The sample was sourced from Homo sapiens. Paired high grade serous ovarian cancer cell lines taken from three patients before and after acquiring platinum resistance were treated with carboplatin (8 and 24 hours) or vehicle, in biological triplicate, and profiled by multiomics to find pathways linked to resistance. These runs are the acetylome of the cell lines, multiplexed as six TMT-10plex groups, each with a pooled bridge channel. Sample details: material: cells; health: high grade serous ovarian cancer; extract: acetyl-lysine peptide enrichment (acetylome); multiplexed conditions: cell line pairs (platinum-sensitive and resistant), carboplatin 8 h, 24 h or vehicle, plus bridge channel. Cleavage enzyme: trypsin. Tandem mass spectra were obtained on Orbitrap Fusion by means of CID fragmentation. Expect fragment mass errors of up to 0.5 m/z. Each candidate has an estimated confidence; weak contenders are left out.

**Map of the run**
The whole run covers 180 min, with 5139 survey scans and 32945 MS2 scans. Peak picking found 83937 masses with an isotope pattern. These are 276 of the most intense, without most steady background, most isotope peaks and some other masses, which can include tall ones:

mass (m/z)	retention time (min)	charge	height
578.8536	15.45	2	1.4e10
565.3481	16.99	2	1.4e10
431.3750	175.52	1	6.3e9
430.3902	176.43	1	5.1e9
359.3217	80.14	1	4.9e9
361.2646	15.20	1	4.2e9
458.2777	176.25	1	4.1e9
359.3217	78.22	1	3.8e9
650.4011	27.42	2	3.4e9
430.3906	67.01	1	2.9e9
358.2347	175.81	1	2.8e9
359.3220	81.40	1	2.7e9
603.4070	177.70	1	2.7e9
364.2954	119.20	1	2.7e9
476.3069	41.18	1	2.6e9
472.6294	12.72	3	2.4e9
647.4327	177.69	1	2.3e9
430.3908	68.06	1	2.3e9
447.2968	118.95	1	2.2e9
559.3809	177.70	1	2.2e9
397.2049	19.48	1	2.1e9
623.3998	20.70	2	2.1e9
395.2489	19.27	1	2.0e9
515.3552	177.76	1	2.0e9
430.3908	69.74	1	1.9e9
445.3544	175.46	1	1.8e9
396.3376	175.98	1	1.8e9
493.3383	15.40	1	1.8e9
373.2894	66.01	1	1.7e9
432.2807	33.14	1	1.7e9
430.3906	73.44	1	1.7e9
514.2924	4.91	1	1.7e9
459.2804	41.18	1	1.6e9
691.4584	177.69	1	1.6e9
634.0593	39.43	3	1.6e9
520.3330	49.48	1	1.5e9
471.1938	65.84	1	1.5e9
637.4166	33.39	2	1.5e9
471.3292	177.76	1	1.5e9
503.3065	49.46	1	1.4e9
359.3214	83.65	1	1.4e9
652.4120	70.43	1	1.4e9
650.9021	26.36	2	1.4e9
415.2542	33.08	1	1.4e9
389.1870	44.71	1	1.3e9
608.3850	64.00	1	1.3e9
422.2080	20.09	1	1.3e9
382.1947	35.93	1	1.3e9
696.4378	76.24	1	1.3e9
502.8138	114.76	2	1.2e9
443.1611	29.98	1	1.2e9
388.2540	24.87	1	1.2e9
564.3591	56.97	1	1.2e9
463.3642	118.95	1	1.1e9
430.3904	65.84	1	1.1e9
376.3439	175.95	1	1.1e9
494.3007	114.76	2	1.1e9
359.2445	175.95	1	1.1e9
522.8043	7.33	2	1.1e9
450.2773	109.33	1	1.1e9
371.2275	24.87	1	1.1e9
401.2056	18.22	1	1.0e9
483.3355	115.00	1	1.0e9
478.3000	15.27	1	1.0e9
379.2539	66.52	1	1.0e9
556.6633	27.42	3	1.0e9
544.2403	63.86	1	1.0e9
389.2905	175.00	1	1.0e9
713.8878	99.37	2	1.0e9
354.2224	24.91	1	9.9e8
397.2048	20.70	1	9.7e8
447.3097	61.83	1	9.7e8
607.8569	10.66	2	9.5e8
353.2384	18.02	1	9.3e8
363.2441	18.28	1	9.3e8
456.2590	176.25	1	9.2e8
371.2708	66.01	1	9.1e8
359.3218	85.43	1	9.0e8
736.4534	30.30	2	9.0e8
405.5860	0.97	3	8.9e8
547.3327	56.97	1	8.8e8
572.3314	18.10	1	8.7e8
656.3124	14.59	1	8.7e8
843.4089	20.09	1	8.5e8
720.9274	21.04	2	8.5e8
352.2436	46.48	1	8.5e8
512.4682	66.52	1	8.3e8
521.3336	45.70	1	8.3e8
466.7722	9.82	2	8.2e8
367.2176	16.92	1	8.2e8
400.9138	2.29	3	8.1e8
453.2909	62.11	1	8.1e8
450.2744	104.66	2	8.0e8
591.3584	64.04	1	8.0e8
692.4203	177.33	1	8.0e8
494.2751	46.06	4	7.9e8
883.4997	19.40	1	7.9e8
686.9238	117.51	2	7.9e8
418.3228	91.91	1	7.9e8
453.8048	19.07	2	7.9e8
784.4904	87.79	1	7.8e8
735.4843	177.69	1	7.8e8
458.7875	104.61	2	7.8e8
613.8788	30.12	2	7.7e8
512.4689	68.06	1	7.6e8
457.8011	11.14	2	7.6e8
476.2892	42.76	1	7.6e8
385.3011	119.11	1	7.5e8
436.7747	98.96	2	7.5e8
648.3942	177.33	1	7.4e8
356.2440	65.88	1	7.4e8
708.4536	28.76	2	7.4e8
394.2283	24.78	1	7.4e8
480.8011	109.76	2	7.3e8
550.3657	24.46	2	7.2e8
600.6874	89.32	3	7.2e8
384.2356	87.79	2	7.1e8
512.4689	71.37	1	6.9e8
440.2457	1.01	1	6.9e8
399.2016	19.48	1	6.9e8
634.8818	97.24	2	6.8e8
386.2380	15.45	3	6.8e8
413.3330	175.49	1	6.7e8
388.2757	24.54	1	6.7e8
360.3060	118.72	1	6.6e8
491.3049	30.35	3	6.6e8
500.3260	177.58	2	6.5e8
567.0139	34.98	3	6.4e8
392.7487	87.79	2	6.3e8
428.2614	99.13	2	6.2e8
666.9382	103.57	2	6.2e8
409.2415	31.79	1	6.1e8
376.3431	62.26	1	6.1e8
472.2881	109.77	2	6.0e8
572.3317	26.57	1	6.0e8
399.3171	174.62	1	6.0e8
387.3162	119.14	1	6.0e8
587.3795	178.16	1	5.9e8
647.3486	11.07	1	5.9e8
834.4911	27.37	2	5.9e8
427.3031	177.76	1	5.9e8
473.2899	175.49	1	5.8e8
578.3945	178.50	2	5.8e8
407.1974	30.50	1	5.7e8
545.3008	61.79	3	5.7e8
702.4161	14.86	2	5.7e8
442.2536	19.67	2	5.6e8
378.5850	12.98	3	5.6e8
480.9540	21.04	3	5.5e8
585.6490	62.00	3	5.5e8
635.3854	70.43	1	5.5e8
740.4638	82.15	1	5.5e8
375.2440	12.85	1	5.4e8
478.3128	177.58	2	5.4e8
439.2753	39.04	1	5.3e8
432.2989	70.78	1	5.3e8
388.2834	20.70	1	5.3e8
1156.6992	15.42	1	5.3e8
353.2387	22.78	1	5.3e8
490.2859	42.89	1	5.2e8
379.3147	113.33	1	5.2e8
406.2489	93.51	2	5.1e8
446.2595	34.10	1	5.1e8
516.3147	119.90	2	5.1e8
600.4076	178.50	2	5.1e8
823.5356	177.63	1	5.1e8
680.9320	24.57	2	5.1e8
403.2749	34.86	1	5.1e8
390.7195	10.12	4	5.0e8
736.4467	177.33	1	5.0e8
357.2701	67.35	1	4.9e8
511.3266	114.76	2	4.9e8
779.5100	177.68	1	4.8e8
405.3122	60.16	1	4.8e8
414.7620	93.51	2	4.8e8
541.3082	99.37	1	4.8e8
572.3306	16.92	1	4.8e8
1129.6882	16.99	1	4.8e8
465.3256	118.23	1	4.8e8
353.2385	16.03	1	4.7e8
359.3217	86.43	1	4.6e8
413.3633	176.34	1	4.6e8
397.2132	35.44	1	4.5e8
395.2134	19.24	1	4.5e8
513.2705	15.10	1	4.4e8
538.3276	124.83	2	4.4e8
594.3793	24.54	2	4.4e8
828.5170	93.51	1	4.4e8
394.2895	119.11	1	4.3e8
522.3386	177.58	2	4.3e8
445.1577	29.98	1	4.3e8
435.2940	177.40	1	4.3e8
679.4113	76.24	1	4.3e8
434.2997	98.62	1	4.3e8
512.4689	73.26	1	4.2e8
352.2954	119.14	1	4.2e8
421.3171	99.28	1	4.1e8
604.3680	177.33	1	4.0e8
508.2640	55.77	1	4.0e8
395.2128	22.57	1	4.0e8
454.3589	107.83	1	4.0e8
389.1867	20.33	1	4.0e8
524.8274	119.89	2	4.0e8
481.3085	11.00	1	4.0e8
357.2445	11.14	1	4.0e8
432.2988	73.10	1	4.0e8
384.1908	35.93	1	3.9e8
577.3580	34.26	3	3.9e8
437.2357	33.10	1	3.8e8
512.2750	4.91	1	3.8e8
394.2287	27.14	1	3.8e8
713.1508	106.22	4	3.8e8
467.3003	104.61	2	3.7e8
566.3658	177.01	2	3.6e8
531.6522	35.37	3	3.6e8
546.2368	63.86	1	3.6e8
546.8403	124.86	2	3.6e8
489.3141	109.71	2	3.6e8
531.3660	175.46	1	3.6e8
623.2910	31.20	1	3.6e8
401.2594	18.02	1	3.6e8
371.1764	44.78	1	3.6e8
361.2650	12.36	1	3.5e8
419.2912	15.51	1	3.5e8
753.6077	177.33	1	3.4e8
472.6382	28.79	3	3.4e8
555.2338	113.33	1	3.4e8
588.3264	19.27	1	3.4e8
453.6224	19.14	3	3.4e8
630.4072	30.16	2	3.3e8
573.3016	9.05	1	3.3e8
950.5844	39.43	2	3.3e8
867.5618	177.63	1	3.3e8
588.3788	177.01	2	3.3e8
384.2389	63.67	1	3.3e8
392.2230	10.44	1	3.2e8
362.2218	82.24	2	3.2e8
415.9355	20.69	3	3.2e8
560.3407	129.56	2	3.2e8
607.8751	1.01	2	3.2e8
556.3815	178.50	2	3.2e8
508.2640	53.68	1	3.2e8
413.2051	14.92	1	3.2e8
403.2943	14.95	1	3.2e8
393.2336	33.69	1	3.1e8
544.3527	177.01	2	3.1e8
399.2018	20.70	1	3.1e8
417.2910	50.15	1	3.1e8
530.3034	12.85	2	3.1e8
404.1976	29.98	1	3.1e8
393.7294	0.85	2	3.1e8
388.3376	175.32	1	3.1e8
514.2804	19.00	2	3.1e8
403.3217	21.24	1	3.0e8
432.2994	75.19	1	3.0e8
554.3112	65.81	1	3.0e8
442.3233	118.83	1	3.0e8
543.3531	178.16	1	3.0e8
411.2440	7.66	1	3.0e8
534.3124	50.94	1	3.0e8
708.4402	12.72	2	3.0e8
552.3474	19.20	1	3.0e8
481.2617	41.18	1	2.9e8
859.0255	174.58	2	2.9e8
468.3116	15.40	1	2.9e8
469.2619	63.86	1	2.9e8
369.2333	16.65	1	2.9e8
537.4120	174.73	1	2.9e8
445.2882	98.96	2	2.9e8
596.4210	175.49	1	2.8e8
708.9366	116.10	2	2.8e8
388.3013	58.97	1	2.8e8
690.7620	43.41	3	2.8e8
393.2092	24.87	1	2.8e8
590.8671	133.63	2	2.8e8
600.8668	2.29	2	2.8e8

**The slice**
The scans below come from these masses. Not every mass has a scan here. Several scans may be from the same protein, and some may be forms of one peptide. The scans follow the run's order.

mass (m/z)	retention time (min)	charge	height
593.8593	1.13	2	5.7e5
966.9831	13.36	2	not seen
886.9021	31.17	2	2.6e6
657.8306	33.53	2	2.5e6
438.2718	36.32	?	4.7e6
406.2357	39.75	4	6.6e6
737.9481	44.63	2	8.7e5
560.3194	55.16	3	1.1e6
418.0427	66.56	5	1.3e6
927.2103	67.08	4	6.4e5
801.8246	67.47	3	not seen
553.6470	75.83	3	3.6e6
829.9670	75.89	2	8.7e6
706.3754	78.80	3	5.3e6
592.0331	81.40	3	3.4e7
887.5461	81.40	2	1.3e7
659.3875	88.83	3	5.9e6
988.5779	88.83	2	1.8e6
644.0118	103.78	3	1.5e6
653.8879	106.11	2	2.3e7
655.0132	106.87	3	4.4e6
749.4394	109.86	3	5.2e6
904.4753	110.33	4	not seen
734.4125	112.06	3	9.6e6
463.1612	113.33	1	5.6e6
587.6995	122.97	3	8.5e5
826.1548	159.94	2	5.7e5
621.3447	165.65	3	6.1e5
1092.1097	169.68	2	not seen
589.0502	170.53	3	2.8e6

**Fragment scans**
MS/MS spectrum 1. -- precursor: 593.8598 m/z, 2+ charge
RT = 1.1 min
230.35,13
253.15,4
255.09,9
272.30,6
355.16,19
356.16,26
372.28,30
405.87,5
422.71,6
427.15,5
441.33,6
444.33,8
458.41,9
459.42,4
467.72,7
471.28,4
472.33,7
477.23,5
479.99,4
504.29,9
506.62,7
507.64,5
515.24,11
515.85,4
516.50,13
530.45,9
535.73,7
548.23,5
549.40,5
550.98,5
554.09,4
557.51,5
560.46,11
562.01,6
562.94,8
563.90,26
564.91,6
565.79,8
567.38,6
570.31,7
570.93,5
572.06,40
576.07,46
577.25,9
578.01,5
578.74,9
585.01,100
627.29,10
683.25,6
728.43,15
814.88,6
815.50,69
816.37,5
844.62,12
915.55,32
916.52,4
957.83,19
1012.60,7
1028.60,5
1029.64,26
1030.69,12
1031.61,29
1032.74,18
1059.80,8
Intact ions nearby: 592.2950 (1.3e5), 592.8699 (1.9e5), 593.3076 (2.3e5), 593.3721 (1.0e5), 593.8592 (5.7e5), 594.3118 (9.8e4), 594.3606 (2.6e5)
Peaks accounted for: none
ID: unassigned

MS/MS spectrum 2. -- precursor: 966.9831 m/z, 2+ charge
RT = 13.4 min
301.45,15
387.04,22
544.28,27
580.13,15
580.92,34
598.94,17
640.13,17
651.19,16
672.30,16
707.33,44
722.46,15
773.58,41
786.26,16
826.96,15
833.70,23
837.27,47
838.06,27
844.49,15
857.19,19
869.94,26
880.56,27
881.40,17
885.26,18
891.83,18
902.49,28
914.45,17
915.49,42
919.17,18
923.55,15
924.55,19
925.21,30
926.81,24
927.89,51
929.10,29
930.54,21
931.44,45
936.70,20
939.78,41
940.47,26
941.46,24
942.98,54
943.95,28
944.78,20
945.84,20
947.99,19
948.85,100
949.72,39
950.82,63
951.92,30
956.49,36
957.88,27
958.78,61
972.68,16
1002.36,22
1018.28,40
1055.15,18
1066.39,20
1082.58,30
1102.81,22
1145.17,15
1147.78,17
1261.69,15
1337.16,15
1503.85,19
Peaks accounted for:
mz,ion
844.49,y8
931.44,y9 +S
1018.28,y10 +S
1147.78,y11 +E
1261.69,y12 +N
1503.85,y14 +NQ
544.28,b3 +(tmt)-AEN
672.30,b4 +Q
786.26,b5 +N
915.49,b6 +E
1002.36,b7 +S
914.45,y9-NH3
957.88,precursor-H2O++
958.78,precursor-NH3++
ID: (tmt)-AENQNESSQGK(ac)SIGGR, probability 99%
Source protein: Serine/threonine-protein kinase tousled-like 1 (TLK1, Q9UKI8)

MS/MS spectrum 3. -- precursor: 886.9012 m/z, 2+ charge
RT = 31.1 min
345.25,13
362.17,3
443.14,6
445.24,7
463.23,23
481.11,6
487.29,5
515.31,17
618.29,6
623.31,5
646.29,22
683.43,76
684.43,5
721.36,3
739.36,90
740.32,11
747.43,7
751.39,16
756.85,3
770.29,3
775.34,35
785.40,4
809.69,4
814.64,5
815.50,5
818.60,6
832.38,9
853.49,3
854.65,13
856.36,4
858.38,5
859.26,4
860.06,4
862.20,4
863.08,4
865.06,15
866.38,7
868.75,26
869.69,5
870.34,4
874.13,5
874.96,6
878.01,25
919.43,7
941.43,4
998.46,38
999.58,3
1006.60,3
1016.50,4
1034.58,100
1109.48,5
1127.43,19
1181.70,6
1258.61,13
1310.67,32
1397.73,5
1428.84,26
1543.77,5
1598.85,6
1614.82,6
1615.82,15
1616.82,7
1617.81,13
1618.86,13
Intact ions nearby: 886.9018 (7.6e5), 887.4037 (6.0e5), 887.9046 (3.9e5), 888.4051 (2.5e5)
Peaks accounted for:
mz,ion
463.23,y5
739.36,y7 +FE
854.65,y8 +D
941.43,y9 +S
998.46,y10 +G
1127.43,y11 +E
1258.61,y12 +M
1428.84,y13 +K(ac)
345.25,b1 +(tmt)-D
515.31,b2 +K(ac)
646.29,b3 +M
775.34,b4 +E
832.38,b5 +G
919.43,b6 +S
1034.58,b7 +D
1181.70,b8 +F
1310.67,b9 +E
1397.73,b10 +S
1598.85,b13 +SGG
445.24,y5-H2O
721.36,y7-H2O
1109.48,y11-H2O
815.50,b5-NH3
1016.50,b7-H2O
487.29,a2
618.29,a3
747.43,a4
878.01,precursor-H2O++
740.32,y7 13C
999.58,y10 13C
ID: (tmt)-DK(ac)MEGSDFESSGGR, probability 99%
Source protein: Inhibitor of growth protein 5 (ING5, Q8WYH8)

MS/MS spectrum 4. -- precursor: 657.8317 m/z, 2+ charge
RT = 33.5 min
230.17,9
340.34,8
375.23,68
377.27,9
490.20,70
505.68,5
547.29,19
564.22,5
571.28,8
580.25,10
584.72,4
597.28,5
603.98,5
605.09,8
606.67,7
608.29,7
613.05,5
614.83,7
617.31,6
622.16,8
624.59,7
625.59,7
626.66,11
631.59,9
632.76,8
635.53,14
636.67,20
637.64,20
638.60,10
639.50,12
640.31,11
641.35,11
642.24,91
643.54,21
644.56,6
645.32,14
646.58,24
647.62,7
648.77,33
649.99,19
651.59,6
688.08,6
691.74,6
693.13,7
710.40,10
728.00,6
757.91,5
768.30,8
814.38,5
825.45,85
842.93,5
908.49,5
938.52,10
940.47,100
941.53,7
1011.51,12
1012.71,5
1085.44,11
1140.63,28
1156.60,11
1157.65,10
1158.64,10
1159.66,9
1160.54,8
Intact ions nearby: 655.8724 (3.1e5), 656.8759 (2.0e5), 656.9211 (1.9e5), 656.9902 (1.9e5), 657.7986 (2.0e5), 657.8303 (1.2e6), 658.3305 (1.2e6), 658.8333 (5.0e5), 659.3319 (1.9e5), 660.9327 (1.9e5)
Peaks accounted for:
mz,ion
375.23,y3 +AER
490.20,y4 +D
768.30,y6 +YD
938.52,y7 +K(ac)
377.27,b1 +(tmt)-F
547.29,b2 +K(ac)
710.40,b3 +Y
825.45,b4 +D
940.47,b5 +D
1011.51,b6 +A
1140.63,b7 +E
648.77,precursor-H2O++
941.53,b5 13C
ID: (tmt)-FK(ac)YDDAER, probability 99%
Source protein: Elongation factor 1-delta (EEF1D, P29692)

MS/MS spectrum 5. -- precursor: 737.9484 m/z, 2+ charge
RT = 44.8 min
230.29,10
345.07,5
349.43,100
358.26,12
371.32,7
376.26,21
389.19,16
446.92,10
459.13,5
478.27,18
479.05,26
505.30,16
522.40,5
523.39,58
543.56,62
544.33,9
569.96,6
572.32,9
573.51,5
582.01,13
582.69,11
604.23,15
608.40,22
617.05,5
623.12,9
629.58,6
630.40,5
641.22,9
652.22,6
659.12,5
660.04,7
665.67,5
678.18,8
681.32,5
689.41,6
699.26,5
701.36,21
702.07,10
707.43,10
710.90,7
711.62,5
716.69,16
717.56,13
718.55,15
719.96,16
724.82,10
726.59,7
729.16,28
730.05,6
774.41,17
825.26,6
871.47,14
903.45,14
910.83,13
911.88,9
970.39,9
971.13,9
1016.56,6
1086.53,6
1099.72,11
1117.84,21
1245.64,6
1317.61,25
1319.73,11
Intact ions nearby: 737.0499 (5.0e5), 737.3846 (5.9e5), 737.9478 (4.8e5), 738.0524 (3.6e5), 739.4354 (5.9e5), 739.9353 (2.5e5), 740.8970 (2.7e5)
Peaks accounted for:
mz,ion
376.26,y1 +K(tmt)
505.30,y2 +E
604.23,y3 +V
774.41,y4 +K(ac)
903.45,y5 +E
1016.56,y6 +L
1117.84,y7 +T
459.13,b2 +(tmt)-QT
572.32,b3 +L
701.36,b4 +E
871.47,b5 +K(ac)
970.39,b6 +V
358.26,b1 or y1-H2O
1099.72,b7 or y7-H2O
729.16,precursor-H2O++
ID: (tmt)-QTLEK(ac)VEK(tmt), probability 99%
Source protein: Leucine-rich PPR motif-containing protein, mitochondrial (LRPPRC, P42704)

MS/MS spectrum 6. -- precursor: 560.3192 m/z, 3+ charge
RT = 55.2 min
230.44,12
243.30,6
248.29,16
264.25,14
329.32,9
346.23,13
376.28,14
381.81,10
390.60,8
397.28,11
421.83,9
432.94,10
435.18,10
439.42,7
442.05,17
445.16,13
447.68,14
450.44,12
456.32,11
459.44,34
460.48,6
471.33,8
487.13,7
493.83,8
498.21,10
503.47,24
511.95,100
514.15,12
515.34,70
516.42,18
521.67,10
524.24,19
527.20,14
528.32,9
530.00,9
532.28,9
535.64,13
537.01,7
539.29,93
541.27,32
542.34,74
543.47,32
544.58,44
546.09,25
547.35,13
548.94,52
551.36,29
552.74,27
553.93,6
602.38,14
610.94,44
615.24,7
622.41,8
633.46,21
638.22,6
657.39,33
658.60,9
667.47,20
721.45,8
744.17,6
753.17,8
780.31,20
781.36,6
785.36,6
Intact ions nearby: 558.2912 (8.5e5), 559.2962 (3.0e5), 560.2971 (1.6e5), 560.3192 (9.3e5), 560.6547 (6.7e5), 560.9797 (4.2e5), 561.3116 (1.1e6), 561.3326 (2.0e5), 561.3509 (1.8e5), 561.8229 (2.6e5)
Peaks accounted for: none
ID: unassigned

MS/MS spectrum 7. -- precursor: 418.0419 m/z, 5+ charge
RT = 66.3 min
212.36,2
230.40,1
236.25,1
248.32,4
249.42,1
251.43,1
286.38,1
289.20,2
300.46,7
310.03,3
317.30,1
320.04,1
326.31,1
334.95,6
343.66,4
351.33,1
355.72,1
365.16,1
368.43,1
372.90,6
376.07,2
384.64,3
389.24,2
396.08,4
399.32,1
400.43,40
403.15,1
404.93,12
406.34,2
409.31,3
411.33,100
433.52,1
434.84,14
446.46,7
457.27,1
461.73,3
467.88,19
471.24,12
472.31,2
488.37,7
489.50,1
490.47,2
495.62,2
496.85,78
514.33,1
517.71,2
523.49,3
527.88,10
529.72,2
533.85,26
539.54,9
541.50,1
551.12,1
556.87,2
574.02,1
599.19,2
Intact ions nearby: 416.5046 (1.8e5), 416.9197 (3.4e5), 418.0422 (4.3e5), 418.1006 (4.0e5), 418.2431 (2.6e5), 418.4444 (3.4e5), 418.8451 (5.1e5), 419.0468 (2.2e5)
Peaks accounted for:
mz,ion
289.20,y3 +GGR
434.84,y11+++
467.88,y12+++ +V
496.85,y13+++ +S
539.54,y14+++ +Q
400.43,b2 +(tmt)-LG
471.24,b3 +A
472.31,b3 13C
ID: (tmt)-LGAQSVYHLHIHVLGGR, probability 35%
Source protein: Adenosine 5'-monophosphoramidase HINT2 (HINT2, Q9BX68), if the peptide is right

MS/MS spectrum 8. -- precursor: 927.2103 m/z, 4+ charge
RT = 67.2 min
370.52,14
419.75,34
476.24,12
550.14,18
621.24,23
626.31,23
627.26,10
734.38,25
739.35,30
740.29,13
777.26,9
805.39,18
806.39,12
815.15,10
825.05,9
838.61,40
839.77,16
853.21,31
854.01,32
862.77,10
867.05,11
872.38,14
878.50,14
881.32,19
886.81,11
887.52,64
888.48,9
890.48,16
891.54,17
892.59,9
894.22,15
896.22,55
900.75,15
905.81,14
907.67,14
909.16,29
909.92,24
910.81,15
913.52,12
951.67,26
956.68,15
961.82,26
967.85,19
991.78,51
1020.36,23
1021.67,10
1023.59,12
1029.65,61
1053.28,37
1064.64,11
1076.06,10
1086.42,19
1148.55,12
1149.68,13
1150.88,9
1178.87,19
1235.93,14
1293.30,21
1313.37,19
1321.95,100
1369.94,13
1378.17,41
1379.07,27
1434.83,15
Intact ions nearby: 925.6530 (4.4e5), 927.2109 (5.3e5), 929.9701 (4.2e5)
Peaks accounted for:
mz,ion
550.14,y4
621.24,y5 +A
734.38,y6 +L
805.39,y7 +A
1020.36,y9 +SQ
1148.55,y11 +GA
1029.65,y18++
1086.42,y19++ +I
881.32,y24+++
956.68,y26+++ +II
626.31,b4
739.35,b5 +I
838.61,b6 +V
419.75,b6++
1064.64,b8 +II
853.21,b21+++
872.38,b22+++ +G
627.26,b4 13C
740.29,b5 13C
806.39,y7 13C
839.77,b6 13C
ID: (tmt)-NNPAIVIIGNNGQIHYDHQNDGASQALASC(cam)QR isolated at M+1, probability 60%; else (tmt)-NNPAIVIIGNN(deam)GQIHYDHQNDGASQALASC(cam)QR, probability 10%; else (tmt)-NNPAIVIIGNNGQIHYDHQN(deam)DGASQALASC(cam)QR, probability 5%
Source protein: Protein ERGIC-53 (LMAN1, P49257), if the peptide is right

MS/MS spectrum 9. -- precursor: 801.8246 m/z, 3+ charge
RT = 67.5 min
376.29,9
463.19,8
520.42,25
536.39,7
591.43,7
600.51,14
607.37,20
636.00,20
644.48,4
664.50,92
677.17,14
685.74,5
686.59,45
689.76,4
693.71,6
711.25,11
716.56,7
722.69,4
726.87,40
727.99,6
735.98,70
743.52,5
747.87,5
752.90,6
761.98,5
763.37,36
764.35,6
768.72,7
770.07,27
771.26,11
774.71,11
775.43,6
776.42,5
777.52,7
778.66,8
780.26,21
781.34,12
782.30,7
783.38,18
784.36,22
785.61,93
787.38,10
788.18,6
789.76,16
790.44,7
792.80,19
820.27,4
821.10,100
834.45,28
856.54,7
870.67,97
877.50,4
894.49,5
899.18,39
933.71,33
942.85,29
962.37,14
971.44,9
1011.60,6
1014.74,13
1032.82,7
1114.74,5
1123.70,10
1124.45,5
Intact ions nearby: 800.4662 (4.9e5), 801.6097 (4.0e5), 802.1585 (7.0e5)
Peaks accounted for:
mz,ion
376.29,y1 +K(tmt)
520.42,y3 +GS
607.37,y4 +S
664.50,y5 +G
763.37,y6 +V
834.45,y7 +A
933.71,y8 +V
1032.82,y9 +V
536.39,b6++
600.51,b7++ +Q
636.00,b8++ +A
686.59,b9++ +T
735.98,b10++ +V
785.61,b11++ +V
821.10,b12++ +A
870.67,b13++ +V
899.18,b14++ +G
1014.74,b17++ +SGS
962.37,b16-H2O++
942.85,b15++ or y15-H2O++
971.44,b16++ or y16-H2O++
764.35,y6 13C
ID: (tmt)-SQGK(tmt)VLQATVVAVGSGSK(tmt), probability 99%
Source protein: 10 kDa heat shock protein, mitochondrial (HSPE1, P61604)

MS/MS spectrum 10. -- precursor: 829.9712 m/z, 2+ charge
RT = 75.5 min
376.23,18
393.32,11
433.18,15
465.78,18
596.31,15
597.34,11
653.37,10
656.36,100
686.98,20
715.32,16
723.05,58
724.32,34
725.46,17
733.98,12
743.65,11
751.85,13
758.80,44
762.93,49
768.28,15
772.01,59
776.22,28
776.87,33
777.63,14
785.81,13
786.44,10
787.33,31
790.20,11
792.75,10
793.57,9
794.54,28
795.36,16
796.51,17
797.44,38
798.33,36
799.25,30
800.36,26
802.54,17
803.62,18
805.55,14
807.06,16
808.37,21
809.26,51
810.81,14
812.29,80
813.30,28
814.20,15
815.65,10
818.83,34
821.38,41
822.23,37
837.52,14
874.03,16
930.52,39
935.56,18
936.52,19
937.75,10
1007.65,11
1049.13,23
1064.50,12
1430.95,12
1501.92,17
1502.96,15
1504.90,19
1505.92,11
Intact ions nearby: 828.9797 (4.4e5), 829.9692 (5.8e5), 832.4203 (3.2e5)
Peaks accounted for:
mz,ion
376.23,y1 +K(tmt)
433.18,y2 +G
596.31,y3 +Y
724.32,y4 +Q
837.52,y5 +I
936.52,y6 +V
1007.65,y7 +A
393.32,b1 +(tmt)-Y
723.05,b4 +MQA
935.56,b6 +VI
725.46,y4 13C
ID: (tmt)-YMQAVIQYGK(tmt), probability 90%
Source protein: Peptidyl-prolyl cis-trans isomerase FKBP5 (FKBP5, Q13451)

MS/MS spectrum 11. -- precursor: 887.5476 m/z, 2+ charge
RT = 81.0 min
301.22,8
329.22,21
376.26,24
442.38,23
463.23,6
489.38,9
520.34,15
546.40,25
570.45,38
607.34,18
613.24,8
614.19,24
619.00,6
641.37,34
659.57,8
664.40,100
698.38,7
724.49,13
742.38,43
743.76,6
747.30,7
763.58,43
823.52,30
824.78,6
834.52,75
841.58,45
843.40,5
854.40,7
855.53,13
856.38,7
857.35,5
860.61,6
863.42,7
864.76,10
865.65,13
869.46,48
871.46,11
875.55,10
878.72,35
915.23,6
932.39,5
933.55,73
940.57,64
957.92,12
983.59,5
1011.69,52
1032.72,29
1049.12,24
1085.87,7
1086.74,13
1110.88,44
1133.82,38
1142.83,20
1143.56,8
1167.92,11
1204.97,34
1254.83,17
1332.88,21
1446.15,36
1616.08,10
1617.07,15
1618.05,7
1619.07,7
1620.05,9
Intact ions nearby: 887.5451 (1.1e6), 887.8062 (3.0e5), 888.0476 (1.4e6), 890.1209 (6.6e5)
Relative to scan 9, this peptide measures about 629.37 Da lighter. Shared peaks include that scan's y1, y3, y4, y5, y6, y7, y8 and y9.
Peaks accounted for:
mz,ion
376.26,y1 +K(tmt)
463.23,y2 +S
520.34,y3 +G
607.34,y4 +S
664.40,y5 +G
763.58,y6 +V
834.52,y7 +A
933.55,y8 +V
1032.72,y9 +V
1133.82,y10 +T
1204.97,y11 +A
1332.88,y12 +Q
1446.15,y13 +L
329.22,b1 +(tmt)-V
442.38,b2 +L
570.45,b3 +Q
641.37,b4 +A
742.38,b5 +T
841.58,b6 +V
940.57,b7 +V
1011.69,b8 +A
1110.88,b9 +V
1167.92,b10 +G
1254.83,b11 +S
724.49,b5-H2O
823.52,b6-H2O
824.78,b6-NH3
301.22,a1
983.59,a8
878.72,precursor-H2O++
ID: (tmt)-VLQATVVAVGSGSK(tmt), probability 99%
Source protein: 10 kDa heat shock protein, mitochondrial (HSPE1, P61604)

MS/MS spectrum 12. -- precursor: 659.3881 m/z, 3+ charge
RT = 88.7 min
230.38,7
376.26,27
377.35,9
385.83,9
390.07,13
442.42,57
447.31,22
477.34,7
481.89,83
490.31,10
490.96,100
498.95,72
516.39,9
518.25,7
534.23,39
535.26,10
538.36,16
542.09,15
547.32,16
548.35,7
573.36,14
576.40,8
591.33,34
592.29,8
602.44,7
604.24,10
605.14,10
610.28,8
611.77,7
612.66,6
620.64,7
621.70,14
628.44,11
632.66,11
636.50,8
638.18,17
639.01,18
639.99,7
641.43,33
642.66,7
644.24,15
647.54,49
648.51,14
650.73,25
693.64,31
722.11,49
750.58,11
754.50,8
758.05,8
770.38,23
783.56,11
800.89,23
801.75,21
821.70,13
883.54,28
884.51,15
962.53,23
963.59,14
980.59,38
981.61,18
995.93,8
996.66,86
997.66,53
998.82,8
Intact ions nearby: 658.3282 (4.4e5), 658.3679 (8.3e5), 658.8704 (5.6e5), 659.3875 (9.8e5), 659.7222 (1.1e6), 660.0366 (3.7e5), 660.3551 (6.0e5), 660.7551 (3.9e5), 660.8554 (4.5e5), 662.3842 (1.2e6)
Peaks accounted for:
mz,ion
376.26,y1 +K(tmt)
477.34,y2 +T
534.23,y3 +G
591.33,y4 +G
754.50,y5 +Y
980.59,y7 +PE
490.96,y7++
604.24,y9++ +LL
770.38,b5
385.83,b5++
996.66,b7 +LL
498.95,b7++
611.77,b9++ +PE
693.64,b10++ +Y
722.11,b11++ +G
750.58,b12++ +G
800.89,b13++ +T
516.39,y3-H2O
573.36,y4-H2O
442.42,b6++ or y6++
538.36,b8-H2O++ or y8-H2O++
547.32,y8++ or b8++
883.54,y6 or b6
377.35,y1 13C
535.26,y3 13C
592.29,y4 13C
981.61,y7 13C
997.66,b7 13C
ID: (tmt)-VGDK(ac)VLLPEYGGTK(tmt), probability 99%
Source protein: 10 kDa heat shock protein, mitochondrial (HSPE1, P61604)

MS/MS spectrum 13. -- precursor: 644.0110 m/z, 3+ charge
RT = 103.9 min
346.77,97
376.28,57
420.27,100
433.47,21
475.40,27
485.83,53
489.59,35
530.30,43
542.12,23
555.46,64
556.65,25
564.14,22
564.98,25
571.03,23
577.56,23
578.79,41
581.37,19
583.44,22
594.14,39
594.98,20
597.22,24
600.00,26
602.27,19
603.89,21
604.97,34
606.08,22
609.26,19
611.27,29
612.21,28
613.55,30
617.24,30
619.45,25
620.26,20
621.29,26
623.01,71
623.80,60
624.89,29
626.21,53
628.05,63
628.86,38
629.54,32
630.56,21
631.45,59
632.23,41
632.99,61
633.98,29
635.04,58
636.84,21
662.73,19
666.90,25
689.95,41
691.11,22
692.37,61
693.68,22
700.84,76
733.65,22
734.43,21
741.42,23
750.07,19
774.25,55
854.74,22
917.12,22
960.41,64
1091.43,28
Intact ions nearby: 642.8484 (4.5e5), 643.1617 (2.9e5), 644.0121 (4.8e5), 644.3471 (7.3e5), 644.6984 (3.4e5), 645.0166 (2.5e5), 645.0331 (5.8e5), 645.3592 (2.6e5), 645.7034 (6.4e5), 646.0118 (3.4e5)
Peaks accounted for:
mz,ion
530.30,y4
774.25,y6 +ED
960.41,y7 +W
1091.43,y8 +M
555.46,b3 +(tmt)-IIV
692.37,b4 +H
346.77,b4++
420.27,b5++ +F
485.83,b6++ +M
578.79,b7++ +W
700.84,b9++ +ED
741.42,b10-H2O++
556.65,b3 13C
ID: (tmt)-IIVHFMWEDVQQR, probability 99%
Source protein: Ubiquinol-cytochrome c reductase complex assembly factor 1 (UQCC1, Q9NVA1)

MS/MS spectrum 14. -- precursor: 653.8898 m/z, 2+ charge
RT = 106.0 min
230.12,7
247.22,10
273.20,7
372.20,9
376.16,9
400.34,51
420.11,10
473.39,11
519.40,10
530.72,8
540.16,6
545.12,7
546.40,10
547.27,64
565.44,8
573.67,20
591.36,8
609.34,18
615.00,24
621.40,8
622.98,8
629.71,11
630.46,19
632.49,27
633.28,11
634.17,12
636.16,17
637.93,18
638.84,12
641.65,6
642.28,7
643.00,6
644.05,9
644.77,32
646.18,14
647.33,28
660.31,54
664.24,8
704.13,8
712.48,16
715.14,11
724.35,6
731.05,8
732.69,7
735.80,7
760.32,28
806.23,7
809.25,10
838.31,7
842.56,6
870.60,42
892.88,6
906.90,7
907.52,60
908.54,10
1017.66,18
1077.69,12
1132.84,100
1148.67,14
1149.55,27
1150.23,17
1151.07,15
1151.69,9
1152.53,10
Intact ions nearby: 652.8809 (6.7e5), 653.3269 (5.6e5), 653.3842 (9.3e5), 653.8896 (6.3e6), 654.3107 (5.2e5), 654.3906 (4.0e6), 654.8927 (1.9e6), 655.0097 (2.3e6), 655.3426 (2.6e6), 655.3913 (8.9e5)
Peaks accounted for:
mz,ion
647.33,y5
760.32,y6 +L
907.52,y7 +F
400.34,b1 +(tmt)-K(ac)
547.27,b2 +F
660.31,b3 +L
870.60,b5 +PL
1017.66,b6 +F
1132.84,b7 +D
273.20,y2-NH3
420.11,y3-NH3
642.28,b3-H2O
372.20,a1
519.40,a2
632.49,a3
842.56,a5
644.77,precursor-H2O++
908.54,y7 13C
ID: (tmt)-K(ac)FLPLFDR, probability 99%
Source protein: 10 kDa heat shock protein, mitochondrial (HSPE1, P61604)

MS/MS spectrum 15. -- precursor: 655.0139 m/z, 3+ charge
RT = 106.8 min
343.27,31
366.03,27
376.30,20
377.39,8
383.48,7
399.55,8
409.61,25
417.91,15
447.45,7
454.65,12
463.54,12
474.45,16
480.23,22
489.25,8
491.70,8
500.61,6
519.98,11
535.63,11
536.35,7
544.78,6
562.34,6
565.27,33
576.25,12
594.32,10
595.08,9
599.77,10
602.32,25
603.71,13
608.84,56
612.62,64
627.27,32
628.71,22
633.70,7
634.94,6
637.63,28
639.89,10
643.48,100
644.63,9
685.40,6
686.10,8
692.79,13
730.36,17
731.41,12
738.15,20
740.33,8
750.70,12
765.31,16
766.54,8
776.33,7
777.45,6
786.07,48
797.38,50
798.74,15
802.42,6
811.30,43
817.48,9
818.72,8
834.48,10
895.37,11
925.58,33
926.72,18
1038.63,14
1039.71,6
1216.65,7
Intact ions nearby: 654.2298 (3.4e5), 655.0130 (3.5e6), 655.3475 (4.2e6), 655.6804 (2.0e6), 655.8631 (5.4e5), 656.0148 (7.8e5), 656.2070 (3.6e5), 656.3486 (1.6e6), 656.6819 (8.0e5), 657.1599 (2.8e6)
Peaks accounted for:
mz,ion
343.27,y3 +PAR
480.23,y4 +H
627.27,y5 +F
740.33,y6 +L
797.38,y7 +G
399.55,y7++
463.54,y8++ +Q
599.77,y10++ +C(cam)L
474.45,b2 +(tmt)-ML
602.32,b3 +Q
765.31,b4 +Y
612.62,b8++
811.30,b11++ +LFH
895.37,b13++ +PA
519.98,y9++ or b6++
925.58,y8 or b5
1038.63,y9 or b6
ID: (tmt)-MLQYC(cam)LQGLFHPAR, probability 99%
Source protein: Splicing factor 3B subunit 1 (SF3B1, O75533)

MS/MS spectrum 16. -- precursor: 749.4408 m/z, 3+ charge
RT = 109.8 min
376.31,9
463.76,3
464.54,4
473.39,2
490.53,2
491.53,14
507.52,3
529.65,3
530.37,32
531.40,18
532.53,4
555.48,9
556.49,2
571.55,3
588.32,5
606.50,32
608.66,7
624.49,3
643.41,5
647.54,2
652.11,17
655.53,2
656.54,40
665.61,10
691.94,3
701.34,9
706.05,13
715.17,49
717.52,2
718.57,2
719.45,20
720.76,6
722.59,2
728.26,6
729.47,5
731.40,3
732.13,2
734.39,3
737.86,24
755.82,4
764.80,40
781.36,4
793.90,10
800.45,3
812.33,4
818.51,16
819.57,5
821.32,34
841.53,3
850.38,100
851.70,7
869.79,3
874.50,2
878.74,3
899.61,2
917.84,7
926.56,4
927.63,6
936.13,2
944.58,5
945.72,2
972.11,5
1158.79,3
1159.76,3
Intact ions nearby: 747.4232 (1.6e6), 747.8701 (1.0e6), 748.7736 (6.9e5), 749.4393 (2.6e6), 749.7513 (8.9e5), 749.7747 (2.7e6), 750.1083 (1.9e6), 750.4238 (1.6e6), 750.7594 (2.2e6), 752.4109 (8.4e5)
Peaks accounted for:
mz,ion
376.31,y1 +K(tmt)
491.53,y2 +D
606.50,y3 +D
719.45,y4 +L
818.51,y5 +V
652.11,y10++
555.48,b3 +(tmt)-VLL
944.58,b6 +PEY
665.61,b10++
715.17,b11++ +V
764.80,b12++ +V
821.32,b13++ +L
878.74,b14++ +D
936.13,b15++ +D
588.32,y3-H2O
701.34,y4-H2O
899.61,y6-H2O
926.56,b6-H2O
656.54,b10-H2O++
706.05,b11-H2O++
556.49,b3 13C
819.57,y5 13C
945.72,b6 13C
ID: (tmt)-VLLPEYGGTK(ac)VVLDDK(tmt), probability 99%
Source protein: 10 kDa heat shock protein, mitochondrial (HSPE1, P61604)

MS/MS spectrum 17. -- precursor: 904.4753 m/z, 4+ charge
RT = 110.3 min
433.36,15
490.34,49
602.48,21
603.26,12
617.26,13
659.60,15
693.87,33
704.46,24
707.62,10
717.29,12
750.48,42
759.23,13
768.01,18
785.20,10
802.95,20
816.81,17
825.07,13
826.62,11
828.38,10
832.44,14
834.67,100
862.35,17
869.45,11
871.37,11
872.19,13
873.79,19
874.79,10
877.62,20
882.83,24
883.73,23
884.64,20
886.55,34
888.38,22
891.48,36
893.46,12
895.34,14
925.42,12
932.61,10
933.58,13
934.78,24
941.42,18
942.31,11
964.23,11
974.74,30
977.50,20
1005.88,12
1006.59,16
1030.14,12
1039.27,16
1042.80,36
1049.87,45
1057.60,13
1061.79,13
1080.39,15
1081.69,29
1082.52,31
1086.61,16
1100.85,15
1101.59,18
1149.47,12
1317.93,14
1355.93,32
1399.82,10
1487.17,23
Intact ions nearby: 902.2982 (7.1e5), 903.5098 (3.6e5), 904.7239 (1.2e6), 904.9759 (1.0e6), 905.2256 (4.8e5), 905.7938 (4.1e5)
Peaks accounted for:
mz,ion
433.36,y2 +GK(tmt)
490.34,y3 +G
717.29,y5 +GK(ac)
834.67,y14++
941.42,y16++ +DV
1049.87,y18++ +SE
828.38,b6
1057.60,b8 +ND
974.74,b16++
1355.93,b23++
1042.80,b27+++
659.60,y11++ or b10++
925.42,b7-NH3 or b15++
1149.47,y20++ or b19++
ID: (tmt)-GQDGLQNDFLSISEDVPRPPDTVSTGK(ac)GGK(tmt), probability 99%
Source protein: Pseudouridylate synthase 7 homolog (PUS7, Q96PZ0)

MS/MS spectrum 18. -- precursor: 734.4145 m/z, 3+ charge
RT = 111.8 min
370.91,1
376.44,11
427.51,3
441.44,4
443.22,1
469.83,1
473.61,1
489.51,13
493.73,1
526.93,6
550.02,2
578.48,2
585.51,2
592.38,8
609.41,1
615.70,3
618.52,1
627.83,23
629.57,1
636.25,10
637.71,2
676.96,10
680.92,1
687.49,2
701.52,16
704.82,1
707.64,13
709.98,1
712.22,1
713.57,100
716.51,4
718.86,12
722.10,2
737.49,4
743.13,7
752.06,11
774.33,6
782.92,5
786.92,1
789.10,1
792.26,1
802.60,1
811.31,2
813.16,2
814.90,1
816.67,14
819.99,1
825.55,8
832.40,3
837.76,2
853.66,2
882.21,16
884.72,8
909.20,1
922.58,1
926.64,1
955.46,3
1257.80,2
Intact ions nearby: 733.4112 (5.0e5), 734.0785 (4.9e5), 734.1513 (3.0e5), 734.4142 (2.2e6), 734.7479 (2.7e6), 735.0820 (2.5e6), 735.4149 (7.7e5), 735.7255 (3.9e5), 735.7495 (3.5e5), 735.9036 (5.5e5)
Peaks accounted for: none
ID: no reliable match

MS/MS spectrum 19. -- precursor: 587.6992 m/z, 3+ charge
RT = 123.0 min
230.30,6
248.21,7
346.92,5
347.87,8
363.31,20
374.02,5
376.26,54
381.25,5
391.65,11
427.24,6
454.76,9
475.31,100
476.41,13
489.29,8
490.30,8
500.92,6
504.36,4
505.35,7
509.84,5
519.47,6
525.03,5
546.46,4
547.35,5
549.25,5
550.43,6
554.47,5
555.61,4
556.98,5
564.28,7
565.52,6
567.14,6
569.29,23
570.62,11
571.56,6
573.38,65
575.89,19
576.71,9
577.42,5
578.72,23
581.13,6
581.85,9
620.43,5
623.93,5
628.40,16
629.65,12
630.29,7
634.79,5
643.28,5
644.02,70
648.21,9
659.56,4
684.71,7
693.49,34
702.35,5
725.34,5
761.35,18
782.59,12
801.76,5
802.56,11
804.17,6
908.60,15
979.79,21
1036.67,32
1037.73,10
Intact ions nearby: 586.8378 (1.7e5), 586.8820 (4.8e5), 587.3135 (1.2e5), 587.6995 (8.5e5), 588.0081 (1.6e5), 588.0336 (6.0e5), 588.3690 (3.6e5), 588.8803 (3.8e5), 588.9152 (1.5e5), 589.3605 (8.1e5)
Peaks accounted for:
mz,ion
376.26,y1 +K(tmt)
475.31,y2 +V
363.31,y4++ +HL
782.59,y5 +G
427.24,y6++ +A
500.92,y7++ +F
547.35,b3 +(tmt)-GLF
648.21,b4 +T
761.35,b5 +L
908.60,b6 +F
979.79,b7 +A
1036.67,b8 +G
644.02,b10++ +HL
693.49,b11++ +V
454.76,b6++ or y10+++
581.85,precursor-H2O+++
476.41,y2 13C
1037.73,b8 13C
ID: (tmt)-GLFTLFAGHLVK(tmt), probability 99%
Source protein: HEAT repeat-containing protein 1 (HEATR1, Q9H583)

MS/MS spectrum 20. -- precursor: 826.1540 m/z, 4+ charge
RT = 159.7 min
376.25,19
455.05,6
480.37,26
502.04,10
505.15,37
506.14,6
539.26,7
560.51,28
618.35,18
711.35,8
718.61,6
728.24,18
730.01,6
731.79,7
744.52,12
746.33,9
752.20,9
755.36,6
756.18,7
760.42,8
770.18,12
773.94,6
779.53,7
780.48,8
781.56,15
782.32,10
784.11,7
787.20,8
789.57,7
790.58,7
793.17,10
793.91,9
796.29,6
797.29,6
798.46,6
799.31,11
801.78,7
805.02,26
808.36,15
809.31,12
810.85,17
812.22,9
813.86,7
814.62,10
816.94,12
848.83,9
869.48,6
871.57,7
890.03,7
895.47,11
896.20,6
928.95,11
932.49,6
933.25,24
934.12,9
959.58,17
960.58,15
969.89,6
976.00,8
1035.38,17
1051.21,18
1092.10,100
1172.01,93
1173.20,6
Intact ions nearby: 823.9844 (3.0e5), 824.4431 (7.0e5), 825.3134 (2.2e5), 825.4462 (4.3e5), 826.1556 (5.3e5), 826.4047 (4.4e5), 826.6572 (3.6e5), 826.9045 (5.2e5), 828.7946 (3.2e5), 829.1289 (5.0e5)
Peaks accounted for:
mz,ion
376.25,y1 +K(tmt)
505.15,y2 +E
618.35,y3 +L
959.58,y6 +PDE
480.37,y6++
560.51,y7++ +C(cam)
871.57,y12++
780.48,b11++
848.83,b12++ +H
928.95,b13++ +C(cam)
1035.38,b15++ +PD
1172.01,b17++ +IC(cam)
506.14,y2 13C
ID: (tmt)-GQWVLMYFGFTHC(cam)PDIC(cam)PDELEK(tmt) isolated at M+1, probability 98%
Source protein: Protein SCO2 homolog, mitochondrial (SCO2, O43819)

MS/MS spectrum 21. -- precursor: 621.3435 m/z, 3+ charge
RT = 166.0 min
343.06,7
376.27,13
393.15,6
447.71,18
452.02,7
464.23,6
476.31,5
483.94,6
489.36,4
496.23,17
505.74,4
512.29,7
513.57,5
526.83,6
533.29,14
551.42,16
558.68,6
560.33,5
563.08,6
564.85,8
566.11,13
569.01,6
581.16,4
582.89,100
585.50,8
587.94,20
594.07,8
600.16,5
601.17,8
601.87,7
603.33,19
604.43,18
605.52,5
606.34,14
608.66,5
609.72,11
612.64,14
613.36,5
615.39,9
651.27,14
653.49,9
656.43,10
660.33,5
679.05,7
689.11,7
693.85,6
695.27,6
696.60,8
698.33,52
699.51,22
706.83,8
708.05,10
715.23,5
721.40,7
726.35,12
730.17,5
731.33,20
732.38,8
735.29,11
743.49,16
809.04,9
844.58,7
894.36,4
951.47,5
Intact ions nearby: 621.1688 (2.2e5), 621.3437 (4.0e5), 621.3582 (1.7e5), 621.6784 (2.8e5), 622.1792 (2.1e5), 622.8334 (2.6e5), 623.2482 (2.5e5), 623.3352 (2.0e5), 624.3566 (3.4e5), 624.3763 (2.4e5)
Peaks accounted for:
mz,ion
393.15,y3 +FAR
464.23,y4 +A
551.42,y5 +S
698.33,y6 +F
601.87,y11++
660.33,b4
731.33,b5 +A
582.89,b9++
656.43,b10++ +F
735.29,b12++ +SA
809.04,b13++ +F
376.27,y3-NH3
726.35,b12-H2O++
533.29,b8++ or y5-H2O
615.39,precursor-H2O+++
699.51,y6 13C
732.38,b5 13C
ID: (tmt)-LVFAAYGNVFSAFAR, probability 99%
Source protein: WD repeat-containing protein 36 (WDR36, Q8NI36)

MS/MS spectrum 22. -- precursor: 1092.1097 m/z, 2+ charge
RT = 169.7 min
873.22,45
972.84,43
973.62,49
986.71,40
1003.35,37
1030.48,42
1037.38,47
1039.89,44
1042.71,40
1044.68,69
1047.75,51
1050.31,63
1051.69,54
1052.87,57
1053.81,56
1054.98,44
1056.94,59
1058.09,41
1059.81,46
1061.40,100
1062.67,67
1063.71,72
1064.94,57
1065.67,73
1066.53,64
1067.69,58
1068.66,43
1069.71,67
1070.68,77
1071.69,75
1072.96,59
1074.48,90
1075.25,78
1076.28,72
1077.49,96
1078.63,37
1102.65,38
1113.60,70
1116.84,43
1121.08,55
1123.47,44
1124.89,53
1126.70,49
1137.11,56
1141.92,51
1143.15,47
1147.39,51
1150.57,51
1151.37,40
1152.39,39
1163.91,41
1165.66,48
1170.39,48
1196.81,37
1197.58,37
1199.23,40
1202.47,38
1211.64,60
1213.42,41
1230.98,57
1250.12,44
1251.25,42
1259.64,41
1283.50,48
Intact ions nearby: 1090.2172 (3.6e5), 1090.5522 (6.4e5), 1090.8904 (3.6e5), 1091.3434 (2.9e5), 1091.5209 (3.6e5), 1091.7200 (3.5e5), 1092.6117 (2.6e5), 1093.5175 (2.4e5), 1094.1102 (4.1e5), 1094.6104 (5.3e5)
Peaks accounted for: none
ID: (tmt)-SEAANGNLDFVLSFLK(tmt), probability 60%
Source protein: Leucine-rich PPR motif-containing protein, mitochondrial (LRPPRC, P42704), if the peptide is right

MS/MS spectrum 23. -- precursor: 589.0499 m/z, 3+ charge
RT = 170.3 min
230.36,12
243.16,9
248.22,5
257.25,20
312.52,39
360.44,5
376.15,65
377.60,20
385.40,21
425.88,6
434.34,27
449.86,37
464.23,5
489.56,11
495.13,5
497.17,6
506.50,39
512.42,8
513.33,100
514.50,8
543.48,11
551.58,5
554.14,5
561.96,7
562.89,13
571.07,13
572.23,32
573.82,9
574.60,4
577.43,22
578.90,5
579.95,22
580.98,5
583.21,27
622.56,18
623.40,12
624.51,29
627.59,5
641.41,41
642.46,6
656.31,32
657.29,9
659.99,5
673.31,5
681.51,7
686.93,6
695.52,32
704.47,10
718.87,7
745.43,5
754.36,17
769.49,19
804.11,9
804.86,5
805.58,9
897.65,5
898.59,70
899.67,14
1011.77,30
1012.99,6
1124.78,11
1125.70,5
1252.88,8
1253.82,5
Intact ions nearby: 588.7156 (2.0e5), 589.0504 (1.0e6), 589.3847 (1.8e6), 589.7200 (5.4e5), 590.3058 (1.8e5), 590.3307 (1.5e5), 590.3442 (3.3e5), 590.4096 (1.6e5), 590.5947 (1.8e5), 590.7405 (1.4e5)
Peaks accounted for:
mz,ion
376.15,y1 +K(tmt)
513.33,y2 +H
257.25,y2++
641.41,y3 +Q
754.36,y4 +L
434.34,y5++ +L
718.87,y10++
543.48,b3 +(tmt)-VTL
656.31,b4 +I
769.49,b5 +L
385.40,b5++
898.59,b6 +E
449.86,b6++
1011.77,b7 +L
506.50,b7++
1124.78,b8 +L
562.89,b8++
1252.88,b9 +Q
695.52,b10++ +H
583.21,precursor-H2O+++
514.50,y2 13C
642.46,y3 13C
657.29,b4 13C
899.67,b6 13C
1125.70,b8 13C
1253.82,b9 13C
ID: (tmt)-VTLILELLQHK(tmt), probability 99%
Source protein: HEAT repeat-containing protein 1 (HEATR1, Q9H583)

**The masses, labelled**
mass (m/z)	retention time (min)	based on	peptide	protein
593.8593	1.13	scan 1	no label	-
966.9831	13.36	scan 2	(tmt)-AENQNESSQGK(ac)SIGGR	TLK1
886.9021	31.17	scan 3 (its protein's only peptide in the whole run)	(tmt)-DK(ac)MEGSDFESSGGR	ING5 (rests on one peptide)
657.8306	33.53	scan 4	(tmt)-FK(ac)YDDAER	EEF1D
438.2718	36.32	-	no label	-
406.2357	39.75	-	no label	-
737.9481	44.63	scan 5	(tmt)-QTLEK(ac)VEK(tmt)	LRPPRC
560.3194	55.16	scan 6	no label	-
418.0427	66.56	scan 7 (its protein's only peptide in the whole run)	(tmt)-LGAQSVYHLHIHVLGGR (only a guess)	HINT2, if the peptide is right (rests on one peptide)
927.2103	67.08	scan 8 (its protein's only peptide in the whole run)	(tmt)-NNPAIVIIGNNGQIHYDHQNDGASQALASC(cam)QR isolated at M+1 (uncertain)	LMAN1, if the peptide is right (rests on one peptide)
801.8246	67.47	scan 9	(tmt)-SQGK(tmt)VLQATVVAVGSGSK(tmt)	HSPE1
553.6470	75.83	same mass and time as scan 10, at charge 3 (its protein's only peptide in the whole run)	(tmt)-YMQAVIQYGK(tmt)	FKBP5 (rests on one peptide)
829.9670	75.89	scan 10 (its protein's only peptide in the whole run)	(tmt)-YMQAVIQYGK(tmt)	FKBP5 (rests on one peptide)
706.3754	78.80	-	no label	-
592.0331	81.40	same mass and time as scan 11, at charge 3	(tmt)-VLQATVVAVGSGSK(tmt)	HSPE1
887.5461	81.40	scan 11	(tmt)-VLQATVVAVGSGSK(tmt)	HSPE1
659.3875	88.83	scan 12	(tmt)-VGDK(ac)VLLPEYGGTK(tmt)	HSPE1
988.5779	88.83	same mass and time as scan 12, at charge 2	(tmt)-VGDK(ac)VLLPEYGGTK(tmt)	HSPE1
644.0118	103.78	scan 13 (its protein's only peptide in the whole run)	(tmt)-IIVHFMWEDVQQR	UQCC1 (rests on one peptide)
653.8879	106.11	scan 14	(tmt)-K(ac)FLPLFDR	HSPE1
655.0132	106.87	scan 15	(tmt)-MLQYC(cam)LQGLFHPAR	SF3B1
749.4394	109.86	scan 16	(tmt)-VLLPEYGGTK(ac)VVLDDK(tmt)	HSPE1
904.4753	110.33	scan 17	(tmt)-GQDGLQNDFLSISEDVPRPPDTVSTGK(ac)GGK(tmt)	PUS7
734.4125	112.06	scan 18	no label	-
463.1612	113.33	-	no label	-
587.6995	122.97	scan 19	(tmt)-GLFTLFAGHLVK(tmt)	HEATR1
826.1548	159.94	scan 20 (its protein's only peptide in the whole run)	(tmt)-GQWVLMYFGFTHC(cam)PDIC(cam)PDELEK(tmt) isolated at M+1	SCO2 (rests on one peptide)
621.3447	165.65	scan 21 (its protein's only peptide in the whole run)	(tmt)-LVFAAYGNVFSAFAR	WDR36 (rests on one peptide)
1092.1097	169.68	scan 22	(tmt)-SEAANGNLDFVLSFLK(tmt) (uncertain)	LRPPRC, if the peptide is right
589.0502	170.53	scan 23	(tmt)-VTLILELLQHK(tmt)	HEATR1

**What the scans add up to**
- Scans 9, 11, 12, 14 and 16: 5 peptides of 10 kDa heat shock protein, mitochondrial (HSPE1, P61604). These scans cover residues 8-15, 37-54 and 67-86 of its 102 residues.
- Scans 19 and 23: 2 peptides of HEAT repeat-containing protein 1 (HEATR1, Q9H583). These scans cover residues 1207-1217 and 1949-1960 of its 2144 residues.